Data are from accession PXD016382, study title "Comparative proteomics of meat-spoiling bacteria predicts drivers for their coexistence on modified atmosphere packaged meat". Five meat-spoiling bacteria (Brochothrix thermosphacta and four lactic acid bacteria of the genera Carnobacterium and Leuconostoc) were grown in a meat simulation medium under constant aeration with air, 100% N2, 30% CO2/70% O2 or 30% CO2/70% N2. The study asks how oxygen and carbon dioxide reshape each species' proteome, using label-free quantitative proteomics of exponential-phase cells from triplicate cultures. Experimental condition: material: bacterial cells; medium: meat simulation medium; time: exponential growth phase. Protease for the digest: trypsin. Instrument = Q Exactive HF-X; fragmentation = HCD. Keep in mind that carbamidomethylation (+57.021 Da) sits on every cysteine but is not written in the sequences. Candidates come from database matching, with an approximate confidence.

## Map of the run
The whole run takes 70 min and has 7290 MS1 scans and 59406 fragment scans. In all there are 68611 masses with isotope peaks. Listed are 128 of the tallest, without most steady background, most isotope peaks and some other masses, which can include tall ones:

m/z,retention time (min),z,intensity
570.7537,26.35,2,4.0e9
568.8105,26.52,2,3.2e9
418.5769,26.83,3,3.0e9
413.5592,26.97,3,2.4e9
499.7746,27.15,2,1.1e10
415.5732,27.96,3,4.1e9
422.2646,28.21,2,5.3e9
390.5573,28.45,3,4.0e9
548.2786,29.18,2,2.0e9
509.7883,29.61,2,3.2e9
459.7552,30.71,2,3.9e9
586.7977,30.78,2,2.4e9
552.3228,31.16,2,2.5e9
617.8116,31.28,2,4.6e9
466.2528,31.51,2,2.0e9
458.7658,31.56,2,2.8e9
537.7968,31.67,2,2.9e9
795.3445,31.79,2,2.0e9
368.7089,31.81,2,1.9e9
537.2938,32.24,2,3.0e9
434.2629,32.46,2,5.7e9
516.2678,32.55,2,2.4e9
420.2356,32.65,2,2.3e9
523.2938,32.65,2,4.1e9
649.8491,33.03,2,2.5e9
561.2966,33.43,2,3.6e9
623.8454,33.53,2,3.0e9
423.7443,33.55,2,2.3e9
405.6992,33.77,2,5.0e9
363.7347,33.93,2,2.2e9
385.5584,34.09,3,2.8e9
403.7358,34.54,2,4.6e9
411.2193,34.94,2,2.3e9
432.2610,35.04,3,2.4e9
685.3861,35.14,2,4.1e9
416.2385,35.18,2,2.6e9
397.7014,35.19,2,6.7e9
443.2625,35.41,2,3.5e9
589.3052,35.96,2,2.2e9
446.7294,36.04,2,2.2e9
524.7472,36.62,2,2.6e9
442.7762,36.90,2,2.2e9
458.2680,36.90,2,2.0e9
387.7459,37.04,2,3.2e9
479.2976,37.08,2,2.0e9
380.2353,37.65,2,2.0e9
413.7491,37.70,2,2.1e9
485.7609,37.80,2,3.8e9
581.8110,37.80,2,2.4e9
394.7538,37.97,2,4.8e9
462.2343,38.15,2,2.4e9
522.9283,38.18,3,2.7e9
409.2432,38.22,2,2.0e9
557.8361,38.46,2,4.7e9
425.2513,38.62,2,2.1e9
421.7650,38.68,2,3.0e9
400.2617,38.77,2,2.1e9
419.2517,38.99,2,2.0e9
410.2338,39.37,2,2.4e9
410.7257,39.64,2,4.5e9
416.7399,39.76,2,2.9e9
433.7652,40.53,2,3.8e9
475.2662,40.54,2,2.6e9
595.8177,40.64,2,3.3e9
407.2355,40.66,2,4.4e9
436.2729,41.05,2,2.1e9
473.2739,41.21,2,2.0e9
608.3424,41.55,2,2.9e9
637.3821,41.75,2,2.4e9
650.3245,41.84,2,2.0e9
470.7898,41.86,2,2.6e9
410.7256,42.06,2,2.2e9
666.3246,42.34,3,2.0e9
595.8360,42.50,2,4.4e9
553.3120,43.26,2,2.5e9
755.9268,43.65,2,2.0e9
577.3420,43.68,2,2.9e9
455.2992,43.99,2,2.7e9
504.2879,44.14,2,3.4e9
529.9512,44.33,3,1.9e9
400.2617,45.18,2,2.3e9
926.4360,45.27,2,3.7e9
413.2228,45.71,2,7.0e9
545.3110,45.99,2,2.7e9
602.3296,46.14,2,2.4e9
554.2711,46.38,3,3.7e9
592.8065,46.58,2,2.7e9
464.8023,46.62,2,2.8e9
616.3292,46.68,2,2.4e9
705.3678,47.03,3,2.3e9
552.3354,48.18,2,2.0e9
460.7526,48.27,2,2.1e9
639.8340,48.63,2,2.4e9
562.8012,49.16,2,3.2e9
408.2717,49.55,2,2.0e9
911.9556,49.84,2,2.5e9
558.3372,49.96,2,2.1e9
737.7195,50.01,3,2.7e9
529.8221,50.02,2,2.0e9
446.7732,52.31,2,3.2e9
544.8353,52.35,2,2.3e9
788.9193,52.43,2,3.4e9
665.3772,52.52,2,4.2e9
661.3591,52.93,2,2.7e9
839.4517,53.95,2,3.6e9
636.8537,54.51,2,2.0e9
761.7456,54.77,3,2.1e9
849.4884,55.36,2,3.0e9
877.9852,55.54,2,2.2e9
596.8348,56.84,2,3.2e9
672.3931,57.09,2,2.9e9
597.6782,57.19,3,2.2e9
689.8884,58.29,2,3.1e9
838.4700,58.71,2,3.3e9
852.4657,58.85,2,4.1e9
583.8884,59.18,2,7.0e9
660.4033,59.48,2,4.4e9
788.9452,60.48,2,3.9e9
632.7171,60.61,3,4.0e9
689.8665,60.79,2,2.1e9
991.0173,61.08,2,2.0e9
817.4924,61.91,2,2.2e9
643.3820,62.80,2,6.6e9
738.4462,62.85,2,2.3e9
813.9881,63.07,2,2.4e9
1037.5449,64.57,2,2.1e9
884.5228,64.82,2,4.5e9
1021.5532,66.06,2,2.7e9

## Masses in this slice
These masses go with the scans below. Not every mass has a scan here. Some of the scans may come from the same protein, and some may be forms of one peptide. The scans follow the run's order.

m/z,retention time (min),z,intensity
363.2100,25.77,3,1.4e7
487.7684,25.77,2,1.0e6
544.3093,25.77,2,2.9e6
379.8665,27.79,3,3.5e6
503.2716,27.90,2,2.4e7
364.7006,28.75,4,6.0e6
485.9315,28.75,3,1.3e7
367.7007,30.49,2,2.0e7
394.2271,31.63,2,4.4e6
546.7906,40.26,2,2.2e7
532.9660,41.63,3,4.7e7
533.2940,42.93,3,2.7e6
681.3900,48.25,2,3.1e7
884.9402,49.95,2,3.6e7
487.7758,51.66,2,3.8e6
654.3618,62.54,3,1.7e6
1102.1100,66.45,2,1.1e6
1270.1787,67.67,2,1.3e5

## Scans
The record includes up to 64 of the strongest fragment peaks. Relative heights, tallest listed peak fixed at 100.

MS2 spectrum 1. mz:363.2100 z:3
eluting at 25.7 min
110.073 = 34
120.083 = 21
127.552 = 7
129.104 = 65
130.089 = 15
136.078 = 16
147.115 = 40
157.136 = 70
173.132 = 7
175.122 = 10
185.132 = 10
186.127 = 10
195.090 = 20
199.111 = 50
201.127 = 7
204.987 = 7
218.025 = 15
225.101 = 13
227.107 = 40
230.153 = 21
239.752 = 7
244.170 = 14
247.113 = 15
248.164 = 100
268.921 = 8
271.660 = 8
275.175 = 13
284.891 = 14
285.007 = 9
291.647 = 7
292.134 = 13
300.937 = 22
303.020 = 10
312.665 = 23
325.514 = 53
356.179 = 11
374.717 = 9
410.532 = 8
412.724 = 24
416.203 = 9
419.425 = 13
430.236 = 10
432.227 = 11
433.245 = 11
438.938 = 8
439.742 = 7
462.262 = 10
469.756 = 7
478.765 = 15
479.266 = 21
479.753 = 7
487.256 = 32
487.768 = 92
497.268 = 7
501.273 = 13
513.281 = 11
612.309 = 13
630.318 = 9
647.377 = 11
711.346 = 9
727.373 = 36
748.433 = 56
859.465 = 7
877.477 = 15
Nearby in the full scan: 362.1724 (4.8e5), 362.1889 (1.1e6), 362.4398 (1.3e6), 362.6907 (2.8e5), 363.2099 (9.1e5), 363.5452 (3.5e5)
Matched peaks: 147.115 y1 +K, 248.164 y2 +T, 462.262 y4 +VD, 647.377 y6 +GK, 748.433 y7 +T, 374.717 y7(2+), 877.477 y8 +E, 487.768 y9(2+) +P, 325.514 y9(3+), 129.104 y1-H2O, 130.089 y1-NH3, 230.153 y2-H2O, 859.465 y8-H2O, 430.236 y8-H2O(2+), 478.765 y9-H2O(2+)
Peptide: LPETGKVDTK, almost certain
From: Peptidase S41 (CNY62_11025, A0A291KJA8)

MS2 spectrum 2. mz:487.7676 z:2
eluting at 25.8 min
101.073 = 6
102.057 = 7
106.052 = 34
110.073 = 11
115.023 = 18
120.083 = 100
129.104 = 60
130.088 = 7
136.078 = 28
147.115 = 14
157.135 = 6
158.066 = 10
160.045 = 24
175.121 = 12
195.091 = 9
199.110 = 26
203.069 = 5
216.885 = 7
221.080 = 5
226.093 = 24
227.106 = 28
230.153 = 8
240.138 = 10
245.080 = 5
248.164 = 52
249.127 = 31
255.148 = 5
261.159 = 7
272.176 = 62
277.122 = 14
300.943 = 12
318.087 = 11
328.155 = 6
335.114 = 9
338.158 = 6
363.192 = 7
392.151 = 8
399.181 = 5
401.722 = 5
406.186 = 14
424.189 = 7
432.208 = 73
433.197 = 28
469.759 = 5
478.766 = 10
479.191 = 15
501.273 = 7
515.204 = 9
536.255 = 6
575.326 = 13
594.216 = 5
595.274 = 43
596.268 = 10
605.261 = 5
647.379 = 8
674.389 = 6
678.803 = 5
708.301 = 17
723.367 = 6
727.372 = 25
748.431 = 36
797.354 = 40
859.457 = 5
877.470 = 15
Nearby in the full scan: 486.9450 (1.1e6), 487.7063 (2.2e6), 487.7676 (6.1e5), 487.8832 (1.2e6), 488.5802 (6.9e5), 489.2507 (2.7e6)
Relative to scan 1, the neutral mass is about 113.09 Da lighter. The two peak together, so the shorter may have broken off the longer in the ion source. Recurring here: scan 1's y1, y2, y6, y7 and y8.
Matched peaks: 147.115 y1 +K, 248.164 y2 +T, 363.192 y3 +D, 647.379 y6 +GKV, 748.431 y7 +T, 877.470 y8 +E, 227.106 b2 +PE, 328.155 b3 +T, 727.372 b7, 129.104 y1-H2O, 130.088 y1-NH3, 230.153 y2-H2O, 859.457 y8-H2O, 199.110 a2, 478.766 precursor-H2O(2+), 102.057 immonium E
Peptide: PETGKVDTK, almost certain
From: Peptidase S41 (CNY62_11025, A0A291KJA8)

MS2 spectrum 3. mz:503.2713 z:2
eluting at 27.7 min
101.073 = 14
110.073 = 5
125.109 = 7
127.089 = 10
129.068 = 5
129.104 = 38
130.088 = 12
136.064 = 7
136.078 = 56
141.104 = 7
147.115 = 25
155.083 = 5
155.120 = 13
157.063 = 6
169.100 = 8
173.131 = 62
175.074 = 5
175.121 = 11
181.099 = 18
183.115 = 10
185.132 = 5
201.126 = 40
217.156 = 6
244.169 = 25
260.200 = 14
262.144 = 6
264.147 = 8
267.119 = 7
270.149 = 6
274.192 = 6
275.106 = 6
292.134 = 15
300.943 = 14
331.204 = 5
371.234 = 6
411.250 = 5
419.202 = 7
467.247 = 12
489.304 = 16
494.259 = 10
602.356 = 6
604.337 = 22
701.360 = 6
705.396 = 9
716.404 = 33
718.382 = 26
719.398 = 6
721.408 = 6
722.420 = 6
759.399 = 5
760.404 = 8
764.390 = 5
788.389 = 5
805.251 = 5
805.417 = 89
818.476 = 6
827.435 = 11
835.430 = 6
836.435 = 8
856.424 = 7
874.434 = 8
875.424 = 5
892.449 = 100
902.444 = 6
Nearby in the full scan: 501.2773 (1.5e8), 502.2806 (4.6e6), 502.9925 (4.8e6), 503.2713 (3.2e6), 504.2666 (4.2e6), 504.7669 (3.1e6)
Matched peaks: 147.115 y1 +K, 260.200 y2 +L, 489.304 y4 +TQ, 604.337 y5 +D, 718.382 y6 +N, 805.417 y7 +S, 892.449 y8 +S, 201.126 b2 +LS, 129.104 y1-H2O, 130.088 y1-NH3, 371.234 y3-NH3, 701.360 y6-NH3, 788.389 y7-NH3, 874.434 y8-H2O, 875.424 y8-NH3, 183.115 b2-H2O, 270.149 b3-H2O, 173.131 a2, 157.063 internal SS-H2O, 175.074 internal SS, 101.073 immonium Q
Peptide: LSSNDTQLK, almost certain
From: Peptidase S41 (CNY62_11025, A0A291KJA8)

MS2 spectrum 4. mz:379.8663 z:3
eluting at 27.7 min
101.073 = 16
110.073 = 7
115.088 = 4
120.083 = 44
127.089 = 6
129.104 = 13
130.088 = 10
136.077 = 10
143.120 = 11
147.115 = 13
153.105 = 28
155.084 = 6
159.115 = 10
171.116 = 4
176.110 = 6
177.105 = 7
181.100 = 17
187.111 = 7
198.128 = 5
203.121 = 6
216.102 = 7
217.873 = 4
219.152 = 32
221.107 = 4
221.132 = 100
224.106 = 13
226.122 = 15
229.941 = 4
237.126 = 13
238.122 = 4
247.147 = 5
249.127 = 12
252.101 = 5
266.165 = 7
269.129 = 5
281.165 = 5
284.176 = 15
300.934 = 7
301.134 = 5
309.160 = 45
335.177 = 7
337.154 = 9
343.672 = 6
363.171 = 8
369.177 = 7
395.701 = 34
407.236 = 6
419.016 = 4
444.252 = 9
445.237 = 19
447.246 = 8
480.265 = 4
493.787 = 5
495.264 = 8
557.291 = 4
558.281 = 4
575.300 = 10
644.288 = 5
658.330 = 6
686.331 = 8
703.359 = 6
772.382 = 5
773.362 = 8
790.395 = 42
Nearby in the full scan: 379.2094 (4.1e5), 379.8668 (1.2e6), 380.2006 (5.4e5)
Matched peaks: 147.115 y1 +K, 284.176 y2 +H, 447.246 y3 +Y, 575.300 y4 +Q, 703.359 y5 +Q, 790.395 y6 +S, 395.701 y6(2+), 445.237 y7(2+) +V, 249.127 b2 +TF, 129.104 y1-H2O, 130.088 y1-NH3, 266.165 y2-H2O, 557.291 y4-H2O, 558.281 y4-NH3, 686.331 y5-NH3, 343.672 y5-NH3(2+), 772.382 y6-H2O, 773.362 y6-NH3, 221.132 a2, 159.115 internal VS-CO, 187.111 internal VS, 216.102 internal SQ, 219.152 internal FV-CO, 247.147 internal FV, 301.134 internal YH, 101.073 immonium Q, 110.073 immonium H, 120.083 immonium F, 136.077 immonium Y
Peptide: TFVSQQYHK, almost certain
From: Ethanolamine reactivating factor for ammonia lyase eutBC (eutA, A0A2X0QHV2)

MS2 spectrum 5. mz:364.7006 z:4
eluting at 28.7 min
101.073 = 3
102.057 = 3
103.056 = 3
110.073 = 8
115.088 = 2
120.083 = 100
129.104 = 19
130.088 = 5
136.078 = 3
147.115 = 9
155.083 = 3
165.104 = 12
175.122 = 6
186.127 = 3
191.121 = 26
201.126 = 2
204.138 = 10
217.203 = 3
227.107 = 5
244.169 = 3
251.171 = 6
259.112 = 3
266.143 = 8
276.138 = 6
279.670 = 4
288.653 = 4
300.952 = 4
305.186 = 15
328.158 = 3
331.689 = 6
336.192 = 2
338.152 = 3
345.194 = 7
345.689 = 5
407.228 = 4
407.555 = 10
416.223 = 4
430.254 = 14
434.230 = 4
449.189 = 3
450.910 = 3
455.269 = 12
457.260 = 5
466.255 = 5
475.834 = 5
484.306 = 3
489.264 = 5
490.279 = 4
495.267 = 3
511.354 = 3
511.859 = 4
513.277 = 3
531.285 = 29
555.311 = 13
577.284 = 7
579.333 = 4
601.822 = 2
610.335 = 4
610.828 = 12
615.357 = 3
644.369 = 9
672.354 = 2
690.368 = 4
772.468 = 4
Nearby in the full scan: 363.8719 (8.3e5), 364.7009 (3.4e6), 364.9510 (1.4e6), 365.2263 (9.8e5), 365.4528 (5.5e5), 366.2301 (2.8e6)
Matched peaks: 147.115 y1 +K, 204.138 y2 +G, 305.186 y3 +T, 434.230 y4 +E, 531.285 y5 +P, 266.143 y5(2+), 644.369 y6 +L, 772.468 y7 +K, 455.269 y8(2+) +H, 555.311 y10(2+) +AE, 129.104 y1-H2O, 130.088 y1-NH3, 186.127 y2-H2O, 416.223 y4-H2O, 513.277 y5-H2O, 610.335 y11-H2O(2+), 610.828 y11-NH3(2+), 191.121 a2, 227.107 internal PE, 276.138 internal FQ, 328.158 internal PET, 338.152 internal AEH, 101.073 immonium Q, 102.057 immonium E, 110.073 immonium H, 120.083 immonium F
Peptide: AFQAEHKLPETGK, almost certain
From: Peptidase S41 (CNY62_11025, A0A291KJA8)

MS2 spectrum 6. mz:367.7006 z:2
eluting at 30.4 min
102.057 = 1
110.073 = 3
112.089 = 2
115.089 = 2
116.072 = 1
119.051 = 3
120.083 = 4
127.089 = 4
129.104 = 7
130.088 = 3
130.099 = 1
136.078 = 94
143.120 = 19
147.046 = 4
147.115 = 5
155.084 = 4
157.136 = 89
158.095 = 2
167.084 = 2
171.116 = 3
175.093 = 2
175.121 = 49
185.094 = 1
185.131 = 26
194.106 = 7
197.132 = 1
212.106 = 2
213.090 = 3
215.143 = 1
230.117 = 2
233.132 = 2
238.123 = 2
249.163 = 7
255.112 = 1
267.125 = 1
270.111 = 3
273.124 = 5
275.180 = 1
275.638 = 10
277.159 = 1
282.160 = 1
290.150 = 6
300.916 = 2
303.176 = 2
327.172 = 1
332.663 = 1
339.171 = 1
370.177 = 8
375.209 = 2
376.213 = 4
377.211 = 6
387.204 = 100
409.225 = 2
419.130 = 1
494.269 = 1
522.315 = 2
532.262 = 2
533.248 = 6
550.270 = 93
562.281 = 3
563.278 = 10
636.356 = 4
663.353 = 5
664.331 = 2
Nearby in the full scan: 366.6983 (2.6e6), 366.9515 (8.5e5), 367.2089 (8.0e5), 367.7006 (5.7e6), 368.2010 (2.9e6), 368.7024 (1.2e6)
Matched peaks: -
Peptide: no confident match

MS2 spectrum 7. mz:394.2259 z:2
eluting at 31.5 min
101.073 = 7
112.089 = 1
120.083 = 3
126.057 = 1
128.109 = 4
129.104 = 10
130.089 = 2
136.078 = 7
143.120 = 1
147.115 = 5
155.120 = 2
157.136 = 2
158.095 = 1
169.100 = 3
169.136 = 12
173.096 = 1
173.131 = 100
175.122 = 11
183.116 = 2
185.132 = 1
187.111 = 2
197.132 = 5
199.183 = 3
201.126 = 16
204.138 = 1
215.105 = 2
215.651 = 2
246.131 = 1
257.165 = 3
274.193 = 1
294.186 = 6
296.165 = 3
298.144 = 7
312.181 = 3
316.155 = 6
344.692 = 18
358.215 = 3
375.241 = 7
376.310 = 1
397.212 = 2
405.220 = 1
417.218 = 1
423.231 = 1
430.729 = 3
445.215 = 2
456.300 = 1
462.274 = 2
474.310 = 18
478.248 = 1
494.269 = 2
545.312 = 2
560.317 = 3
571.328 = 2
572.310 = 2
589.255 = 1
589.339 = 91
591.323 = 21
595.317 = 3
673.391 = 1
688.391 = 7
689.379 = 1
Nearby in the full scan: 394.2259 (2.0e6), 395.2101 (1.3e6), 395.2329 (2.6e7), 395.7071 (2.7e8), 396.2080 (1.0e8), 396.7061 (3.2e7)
Matched peaks: 147.115 y1 +K, 423.231 y3 +EF, 591.323 y5 +PA, 296.165 y5(2+), 344.692 y6(2+) +P, 197.132 b2 +VP, 294.186 b3 +P, 494.269 b5 +AE, 129.104 y1-H2O, 130.089 y1-NH3, 405.220 y3-H2O, 169.136 a2, 120.083 immonium F
Peptide: VPPAEFK, almost certain
From: Polysaccharide deacetylase (CNY62_02980, A0A291BW83)

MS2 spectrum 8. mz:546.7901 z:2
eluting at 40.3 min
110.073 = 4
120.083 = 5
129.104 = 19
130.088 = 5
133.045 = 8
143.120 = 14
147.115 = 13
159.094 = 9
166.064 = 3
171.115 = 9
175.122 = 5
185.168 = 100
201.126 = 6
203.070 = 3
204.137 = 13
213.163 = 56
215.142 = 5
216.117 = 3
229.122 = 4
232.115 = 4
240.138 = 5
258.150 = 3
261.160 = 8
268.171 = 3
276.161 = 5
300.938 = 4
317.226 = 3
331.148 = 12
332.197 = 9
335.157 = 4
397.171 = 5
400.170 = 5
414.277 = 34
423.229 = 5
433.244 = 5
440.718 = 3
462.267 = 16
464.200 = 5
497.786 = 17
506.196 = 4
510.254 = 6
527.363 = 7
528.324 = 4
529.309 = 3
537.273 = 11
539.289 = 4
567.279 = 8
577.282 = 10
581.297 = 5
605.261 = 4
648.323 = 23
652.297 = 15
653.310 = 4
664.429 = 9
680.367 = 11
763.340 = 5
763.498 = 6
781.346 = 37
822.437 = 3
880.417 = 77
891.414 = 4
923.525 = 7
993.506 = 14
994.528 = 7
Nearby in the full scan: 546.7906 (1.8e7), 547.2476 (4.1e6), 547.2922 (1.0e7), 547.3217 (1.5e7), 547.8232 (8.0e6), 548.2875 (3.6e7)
Matched peaks: 147.115 y1 +K, 276.161 y2 +E, 423.229 y3 +F, 537.273 y4 +N, 652.297 y5 +D, 781.346 y6 +E, 880.417 y7 +V, 993.506 y8 +L, 213.163 b2 +VL, 129.104 y1-H2O, 130.088 y1-NH3, 258.150 y2-H2O, 763.340 y6-H2O, 185.168 a2, 201.126 internal VE-CO, 229.122 internal VE, 506.196 internal EDNF, 120.083 immonium F
Peptide: VLVEDNFEK, almost certain
From: Putative membrane protease (yhaJ, A0A1D2JT79)
Likely also present: VACVHIPLGK, 2+, precursor 547.32. Ions: 171.115 b2, 204.137 y2, 331.148 b3, 414.277 y4, 527.363 y5, 567.279 b5, 680.367 b6, 763.498 y7, 923.525 y8

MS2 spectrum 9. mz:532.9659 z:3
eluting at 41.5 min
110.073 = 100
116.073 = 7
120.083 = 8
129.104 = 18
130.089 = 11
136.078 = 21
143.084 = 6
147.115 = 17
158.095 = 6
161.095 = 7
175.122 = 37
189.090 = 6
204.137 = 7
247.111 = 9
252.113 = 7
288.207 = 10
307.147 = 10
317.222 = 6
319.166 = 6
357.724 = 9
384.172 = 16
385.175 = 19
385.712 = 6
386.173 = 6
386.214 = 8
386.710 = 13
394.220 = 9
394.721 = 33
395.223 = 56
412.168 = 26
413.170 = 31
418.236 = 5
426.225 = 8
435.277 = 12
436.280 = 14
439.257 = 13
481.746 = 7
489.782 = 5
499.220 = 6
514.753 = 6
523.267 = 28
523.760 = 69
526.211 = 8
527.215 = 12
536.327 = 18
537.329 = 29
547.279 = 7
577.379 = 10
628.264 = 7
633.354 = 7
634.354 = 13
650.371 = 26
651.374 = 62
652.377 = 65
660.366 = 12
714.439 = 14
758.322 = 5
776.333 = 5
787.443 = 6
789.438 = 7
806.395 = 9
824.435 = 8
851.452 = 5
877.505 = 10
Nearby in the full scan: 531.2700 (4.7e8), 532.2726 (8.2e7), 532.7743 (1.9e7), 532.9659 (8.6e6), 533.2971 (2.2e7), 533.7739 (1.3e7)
Matched peaks: 147.115 y1 +K, 204.137 y2 +G, 319.166 y3 +D, 418.236 y4 +V, 547.279 y5 +E, 660.366 y6 +L, 824.435 b8, 129.104 y1-H2O, 130.089 y1-NH3
Peptide: AGLKPNDQILEVDGK, highly likely
From: Peptidase S41 (CNY62_11025, A0A291KJA8)

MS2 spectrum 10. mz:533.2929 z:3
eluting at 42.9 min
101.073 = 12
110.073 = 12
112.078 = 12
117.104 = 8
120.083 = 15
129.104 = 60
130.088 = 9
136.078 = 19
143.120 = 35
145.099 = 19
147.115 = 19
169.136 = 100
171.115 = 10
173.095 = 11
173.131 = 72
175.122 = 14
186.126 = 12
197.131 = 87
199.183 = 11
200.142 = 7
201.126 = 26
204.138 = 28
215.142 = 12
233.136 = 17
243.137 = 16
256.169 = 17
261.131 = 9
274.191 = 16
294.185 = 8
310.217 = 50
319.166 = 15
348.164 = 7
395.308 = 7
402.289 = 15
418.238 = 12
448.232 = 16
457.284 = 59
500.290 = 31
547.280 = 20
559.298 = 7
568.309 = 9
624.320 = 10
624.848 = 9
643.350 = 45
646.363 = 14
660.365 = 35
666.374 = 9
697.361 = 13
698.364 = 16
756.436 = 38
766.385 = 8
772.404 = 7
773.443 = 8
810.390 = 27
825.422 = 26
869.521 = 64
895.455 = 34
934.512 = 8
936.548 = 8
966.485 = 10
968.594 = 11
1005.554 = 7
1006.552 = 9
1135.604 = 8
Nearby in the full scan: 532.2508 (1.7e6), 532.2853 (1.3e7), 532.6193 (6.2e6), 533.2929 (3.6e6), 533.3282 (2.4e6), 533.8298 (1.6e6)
Relative to scan 9, the neutral mass is about 0.98 Da heavier. Shared peaks include scan 9's y1, y2, y3, y4, y5 and y6. Moved by the same mass: that scan's b8 to 825.422.
Matched peaks: 147.115 y1 +K, 204.138 y2 +G, 319.166 y3 +D, 418.238 y4 +V, 547.280 y5 +E, 660.365 y6 +L, 697.361 b7, 825.422 b8 +Q, 129.104 y1-H2O, 130.088 y1-NH3, 186.126 y2-H2O, 101.073 a2
Peptide: AGLKPN[+0.9840]DQILEVDGK, about even
From: Peptidase S41 (CNY62_11025, A0A291KJA8), if the peptide is right

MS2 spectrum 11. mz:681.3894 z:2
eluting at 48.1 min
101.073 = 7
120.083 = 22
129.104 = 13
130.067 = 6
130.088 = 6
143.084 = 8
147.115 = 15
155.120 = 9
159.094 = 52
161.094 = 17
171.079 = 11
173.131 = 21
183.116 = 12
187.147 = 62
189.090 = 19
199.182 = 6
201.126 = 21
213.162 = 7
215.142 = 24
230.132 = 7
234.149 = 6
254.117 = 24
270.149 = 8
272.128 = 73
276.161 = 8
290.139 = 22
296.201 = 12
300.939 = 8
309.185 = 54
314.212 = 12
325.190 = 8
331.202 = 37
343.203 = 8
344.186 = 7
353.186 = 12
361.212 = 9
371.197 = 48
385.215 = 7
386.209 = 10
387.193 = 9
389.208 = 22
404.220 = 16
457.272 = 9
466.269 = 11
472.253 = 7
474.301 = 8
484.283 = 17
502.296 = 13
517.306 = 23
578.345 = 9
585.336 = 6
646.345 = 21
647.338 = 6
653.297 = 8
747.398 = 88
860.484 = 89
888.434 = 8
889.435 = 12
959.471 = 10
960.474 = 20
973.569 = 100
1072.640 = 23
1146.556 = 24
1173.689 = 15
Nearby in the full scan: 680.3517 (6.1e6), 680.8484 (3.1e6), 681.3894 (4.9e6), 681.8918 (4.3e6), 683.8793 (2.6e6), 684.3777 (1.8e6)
Matched peaks: 147.115 y1 +K, 276.161 y2 +E, 404.220 y3 +Q, 517.306 y4 +L, 646.345 y5 +E, 747.398 y6 +T, 860.484 y7 +I, 973.569 y8 +L, 1072.640 y9 +V, 1173.689 y10 +T, 189.090 b2 +TS, 290.139 b3 +T, 389.208 b4 +V, 502.296 b5 +L, 129.104 y1-H2O, 130.088 y1-NH3, 386.209 y3-H2O, 387.193 y3-NH3, 578.345 y10-H2O(2+), 171.079 b2-H2O, 272.128 b3-H2O, 371.197 b4-H2O, 484.283 b5-H2O, 161.094 a2, 361.212 a4, 474.301 a5, 173.131 internal TV-CO, 183.116 internal TV-H2O, 187.147 internal IT-CO, 201.126 internal TV, 213.162 internal VL, 215.142 internal IT, 296.201 internal TVL-H2O, 314.212 internal TVL, 344.186 internal ITE, 457.272 internal LITE, 101.073 immonium Q
Peptide: TSTVLITELQEK, almost certain
From: Peptidase S41 (CNY62_11025, A0A291KJA8)

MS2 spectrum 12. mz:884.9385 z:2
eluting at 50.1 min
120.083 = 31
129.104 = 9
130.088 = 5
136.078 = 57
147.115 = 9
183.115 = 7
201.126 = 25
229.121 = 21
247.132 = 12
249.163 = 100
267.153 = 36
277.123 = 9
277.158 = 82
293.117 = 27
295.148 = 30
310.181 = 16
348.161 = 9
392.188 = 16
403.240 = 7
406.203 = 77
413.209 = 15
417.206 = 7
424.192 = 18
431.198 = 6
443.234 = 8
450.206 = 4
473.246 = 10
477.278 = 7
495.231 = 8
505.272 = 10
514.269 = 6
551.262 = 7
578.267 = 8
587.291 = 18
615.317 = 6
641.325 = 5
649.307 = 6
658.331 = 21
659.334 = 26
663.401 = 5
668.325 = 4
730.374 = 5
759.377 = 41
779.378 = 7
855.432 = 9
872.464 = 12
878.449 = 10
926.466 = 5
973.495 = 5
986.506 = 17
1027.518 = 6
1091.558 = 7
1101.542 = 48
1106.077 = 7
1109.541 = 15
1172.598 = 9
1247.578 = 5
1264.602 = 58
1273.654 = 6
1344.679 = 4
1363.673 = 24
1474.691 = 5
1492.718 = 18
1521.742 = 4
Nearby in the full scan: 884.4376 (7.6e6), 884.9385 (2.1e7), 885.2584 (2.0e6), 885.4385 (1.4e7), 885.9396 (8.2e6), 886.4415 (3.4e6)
Matched peaks: 147.115 y1 +K, 310.181 y2 +Y, 473.246 y3 +Y, 587.291 y4 +N, 658.331 y5 +A, 759.377 y6 +T, 872.464 y7 +I, 986.506 y8 +N, 1101.542 y9 +D, 1264.602 y10 +Y, 1363.673 y11 +V, 1492.718 y12 +E, 277.158 b2 +IY, 406.203 b3 +E, 505.272 b4 +V, 129.104 y1-H2O, 130.088 y1-NH3, 855.432 y7-NH3, 1247.578 y10-NH3, 249.163 a2, 477.278 a4, 201.126 internal EV-CO, 229.121 internal EV, 293.117 internal YE, 392.188 internal YEV, 450.206 internal TANY, 136.078 immonium Y
Peptide: IYEVYDNITANYYK, almost certain
From: Peptidase S41 (CNY62_11025, A0A291KJA8)

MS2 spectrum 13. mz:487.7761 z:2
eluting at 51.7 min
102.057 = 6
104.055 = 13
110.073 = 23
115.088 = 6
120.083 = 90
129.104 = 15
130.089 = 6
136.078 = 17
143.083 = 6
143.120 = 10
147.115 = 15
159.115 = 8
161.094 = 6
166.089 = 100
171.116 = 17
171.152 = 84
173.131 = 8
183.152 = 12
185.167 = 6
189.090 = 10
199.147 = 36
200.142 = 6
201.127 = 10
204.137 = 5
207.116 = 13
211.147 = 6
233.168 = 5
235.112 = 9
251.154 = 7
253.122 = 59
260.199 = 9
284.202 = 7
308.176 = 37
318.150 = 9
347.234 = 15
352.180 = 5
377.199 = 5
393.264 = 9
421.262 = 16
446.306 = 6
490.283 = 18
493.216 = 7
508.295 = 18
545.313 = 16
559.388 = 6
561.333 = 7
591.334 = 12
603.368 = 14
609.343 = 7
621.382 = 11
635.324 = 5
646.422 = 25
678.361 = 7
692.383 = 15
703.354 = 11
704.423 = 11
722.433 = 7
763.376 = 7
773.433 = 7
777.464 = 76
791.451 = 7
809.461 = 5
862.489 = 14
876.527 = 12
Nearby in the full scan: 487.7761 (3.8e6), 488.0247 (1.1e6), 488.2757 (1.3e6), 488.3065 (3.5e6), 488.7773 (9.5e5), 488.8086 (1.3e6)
Matched peaks: 166.089 y1 +F, 253.122 y2 +S, 171.116 b2 +IG, 308.176 b3 +H, 421.262 b4 +I, 508.295 b5 +S, 621.382 b6 +I, 722.433 b7 +T, 809.461 b8 +S, 235.112 y2-H2O, 490.283 b5-H2O, 603.368 b6-H2O, 704.423 b7-H2O, 791.451 b8-H2O, 143.120 a2, 393.264 a4, 161.094 internal TS-CO, 173.131 internal IS-CO, 189.090 internal TS, 201.127 internal IS, 251.154 internal HI, 110.073 immonium H, 120.083 immonium F
Peptide: IGHISITSF, almost certain
From: Peptidase S41 (CNY62_11025, A0A291KJA8)

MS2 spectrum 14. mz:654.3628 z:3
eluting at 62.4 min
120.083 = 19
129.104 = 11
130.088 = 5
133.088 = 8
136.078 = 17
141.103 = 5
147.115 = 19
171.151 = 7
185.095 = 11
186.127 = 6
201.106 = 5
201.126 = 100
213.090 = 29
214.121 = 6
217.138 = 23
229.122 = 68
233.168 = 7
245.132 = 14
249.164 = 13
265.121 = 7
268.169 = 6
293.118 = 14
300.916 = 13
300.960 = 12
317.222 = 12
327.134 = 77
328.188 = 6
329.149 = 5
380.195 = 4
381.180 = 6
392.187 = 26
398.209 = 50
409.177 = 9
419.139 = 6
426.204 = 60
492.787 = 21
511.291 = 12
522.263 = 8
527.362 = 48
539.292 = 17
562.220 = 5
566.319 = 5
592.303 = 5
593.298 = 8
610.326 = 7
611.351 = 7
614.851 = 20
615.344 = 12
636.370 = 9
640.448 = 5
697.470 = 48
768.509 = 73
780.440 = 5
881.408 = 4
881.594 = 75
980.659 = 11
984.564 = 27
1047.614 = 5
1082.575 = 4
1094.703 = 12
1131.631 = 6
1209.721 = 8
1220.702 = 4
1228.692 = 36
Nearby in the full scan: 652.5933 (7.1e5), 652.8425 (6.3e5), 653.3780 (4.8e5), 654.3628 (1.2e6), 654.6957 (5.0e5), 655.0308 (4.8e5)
Matched peaks: 147.115 y1 +K, 611.351 y5, 984.564 y8 +PYL, 492.787 y8(2+), 1131.631 y9 +F, 566.319 y9(2+), 1228.692 y10 +P, 614.851 y10(2+), 229.122 b2 +DI, 328.188 b3 +V, 129.104 y1-H2O, 130.088 y1-NH3, 201.126 a2, 380.195 internal LHE, 392.187 internal VEY, 120.083 immonium F, 136.078 immonium Y
Peptide: DIVEYIPFPYLHEVVK, highly likely
From: Small ribosomal subunit protein uS9 (rpsI, A0A2R7ZUI6, Carnobacterium divergens)

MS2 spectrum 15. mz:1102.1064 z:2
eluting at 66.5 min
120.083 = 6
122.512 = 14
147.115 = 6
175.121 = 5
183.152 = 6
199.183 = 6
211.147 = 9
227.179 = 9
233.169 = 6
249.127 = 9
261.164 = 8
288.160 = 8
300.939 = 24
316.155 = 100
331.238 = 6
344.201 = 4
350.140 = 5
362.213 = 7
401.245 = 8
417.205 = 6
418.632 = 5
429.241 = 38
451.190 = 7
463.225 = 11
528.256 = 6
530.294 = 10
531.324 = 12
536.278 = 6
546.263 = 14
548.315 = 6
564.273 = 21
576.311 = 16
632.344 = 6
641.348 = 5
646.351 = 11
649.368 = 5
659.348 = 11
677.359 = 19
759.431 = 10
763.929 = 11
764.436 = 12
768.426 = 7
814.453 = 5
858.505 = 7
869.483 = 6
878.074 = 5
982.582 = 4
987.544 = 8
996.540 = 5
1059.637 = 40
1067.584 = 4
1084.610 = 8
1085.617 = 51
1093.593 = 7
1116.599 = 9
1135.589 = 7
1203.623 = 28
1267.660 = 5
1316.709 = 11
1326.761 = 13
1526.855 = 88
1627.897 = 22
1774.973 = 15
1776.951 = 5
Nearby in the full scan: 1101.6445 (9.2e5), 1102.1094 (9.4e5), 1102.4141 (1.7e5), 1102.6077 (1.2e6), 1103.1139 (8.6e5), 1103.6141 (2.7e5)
Matched peaks: 147.115 y1 +K, 331.238 y3 +AI, 531.324 y5 +AE, 646.351 y6 +D, 759.431 y7 +I, 858.505 y8 +V, 987.544 y9 +E, 1116.599 y10 +E, 1203.623 y11 +S, 1316.709 y12 +L, 1526.855 y14 +PL, 763.929 y14(2+), 1627.897 y15 +T, 814.453 y15(2+), 1774.973 y16 +F, 316.155 b3 +SDI, 429.241 b4 +I, 576.311 b5 +F, 677.359 b6 +T, 659.348 b6-H2O, 869.483 b8-H2O, 982.582 b9-H2O, 288.160 a3, 401.245 a4, 548.315 a5, 649.368 a6, 1093.593 precursor-NH3(2+), 183.152 internal PL-CO, 199.183 internal II-CO, 211.147 internal PL, 227.179 internal II, 233.169 internal IF-CO, 249.127 internal FT, 261.164 internal IF, 344.201 internal IFT-H2O, 362.213 internal IFT, 120.083 immonium F, 764.436 y14(2+) 13C
Peptide: SDIIFTPLLSEEVIDAEAIK, almost certain
From: Ethanolamine reactivating factor for ammonia lyase eutBC (eutA, A0A2X0QHV2)

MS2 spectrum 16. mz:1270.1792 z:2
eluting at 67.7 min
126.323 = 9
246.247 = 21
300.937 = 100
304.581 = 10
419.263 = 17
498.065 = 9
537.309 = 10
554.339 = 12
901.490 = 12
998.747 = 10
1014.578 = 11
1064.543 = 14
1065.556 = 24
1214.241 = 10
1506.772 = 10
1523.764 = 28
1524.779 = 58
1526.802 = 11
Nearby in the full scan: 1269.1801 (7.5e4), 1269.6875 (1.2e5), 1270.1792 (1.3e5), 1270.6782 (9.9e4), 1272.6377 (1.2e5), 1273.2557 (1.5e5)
Matched peaks: 1064.543 y9, 1523.764 y13, 554.339 b6, 901.490 b9 +FAE, 1014.578 b10 +L, 1506.772 y13-NH3, 537.309 b6-NH3, 1524.779 y13 13C
Peptide: ALGQALFAELPQAYPFVCLDSVK isolated at M+2, about even
From: Ethanolamine reactivating factor for ammonia lyase eutBC (eutA, A0A2X0QHV2), if the peptide is right

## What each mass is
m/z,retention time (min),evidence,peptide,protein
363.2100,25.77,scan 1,LPETGKVDTK,Peptidase S41 (A0A291KJA8)
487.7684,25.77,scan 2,PETGKVDTK,Peptidase S41 (A0A291KJA8)
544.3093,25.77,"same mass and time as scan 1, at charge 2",LPETGKVDTK,Peptidase S41 (A0A291KJA8)
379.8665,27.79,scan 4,TFVSQQYHK,eutA
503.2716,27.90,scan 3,LSSNDTQLK,Peptidase S41 (A0A291KJA8)
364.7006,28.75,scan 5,AFQAEHKLPETGK,Peptidase S41 (A0A291KJA8)
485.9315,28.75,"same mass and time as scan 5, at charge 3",AFQAEHKLPETGK,Peptidase S41 (A0A291KJA8)
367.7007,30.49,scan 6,not assigned,-
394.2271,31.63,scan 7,VPPAEFK,Polysaccharide deacetylase (A0A291BW83)
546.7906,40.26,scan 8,VLVEDNFEK,yhaJ
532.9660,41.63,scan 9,AGLKPNDQILEVDGK,Peptidase S41 (A0A291KJA8)
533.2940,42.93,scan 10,AGLKPN[+0.9840]DQILEVDGK (uncertain),"Peptidase S41 (A0A291KJA8), if the peptide is right"
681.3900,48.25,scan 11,TSTVLITELQEK,Peptidase S41 (A0A291KJA8)
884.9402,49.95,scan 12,IYEVYDNITANYYK,Peptidase S41 (A0A291KJA8)
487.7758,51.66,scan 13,IGHISITSF,Peptidase S41 (A0A291KJA8)
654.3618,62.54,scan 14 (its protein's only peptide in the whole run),DIVEYIPFPYLHEVVK,rpsI (rests on one peptide)
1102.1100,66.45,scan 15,SDIIFTPLLSEEVIDAEAIK,eutA
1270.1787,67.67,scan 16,ALGQALFAELPQAYPFVCLDSVK isolated at M+2 (uncertain),"eutA, if the peptide is right"

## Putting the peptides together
- Scans 1, 2, 3, 5, 9, 11, 12 and 13: 8 peptides of Peptidase S41 (CNY62_11025, A0A291KJA8). These scans cover residues 31-44, 115-129, 187-195 and 409-446 of its 458 residues. Scan 10 may belong here too.
- Scans 4 and 15: 2 peptides of Ethanolamine reactivating factor for ammonia lyase eutBC (eutA, A0A2X0QHV2). These scans cover residues 49-77 of its 476 residues. Scan 16 may belong here too.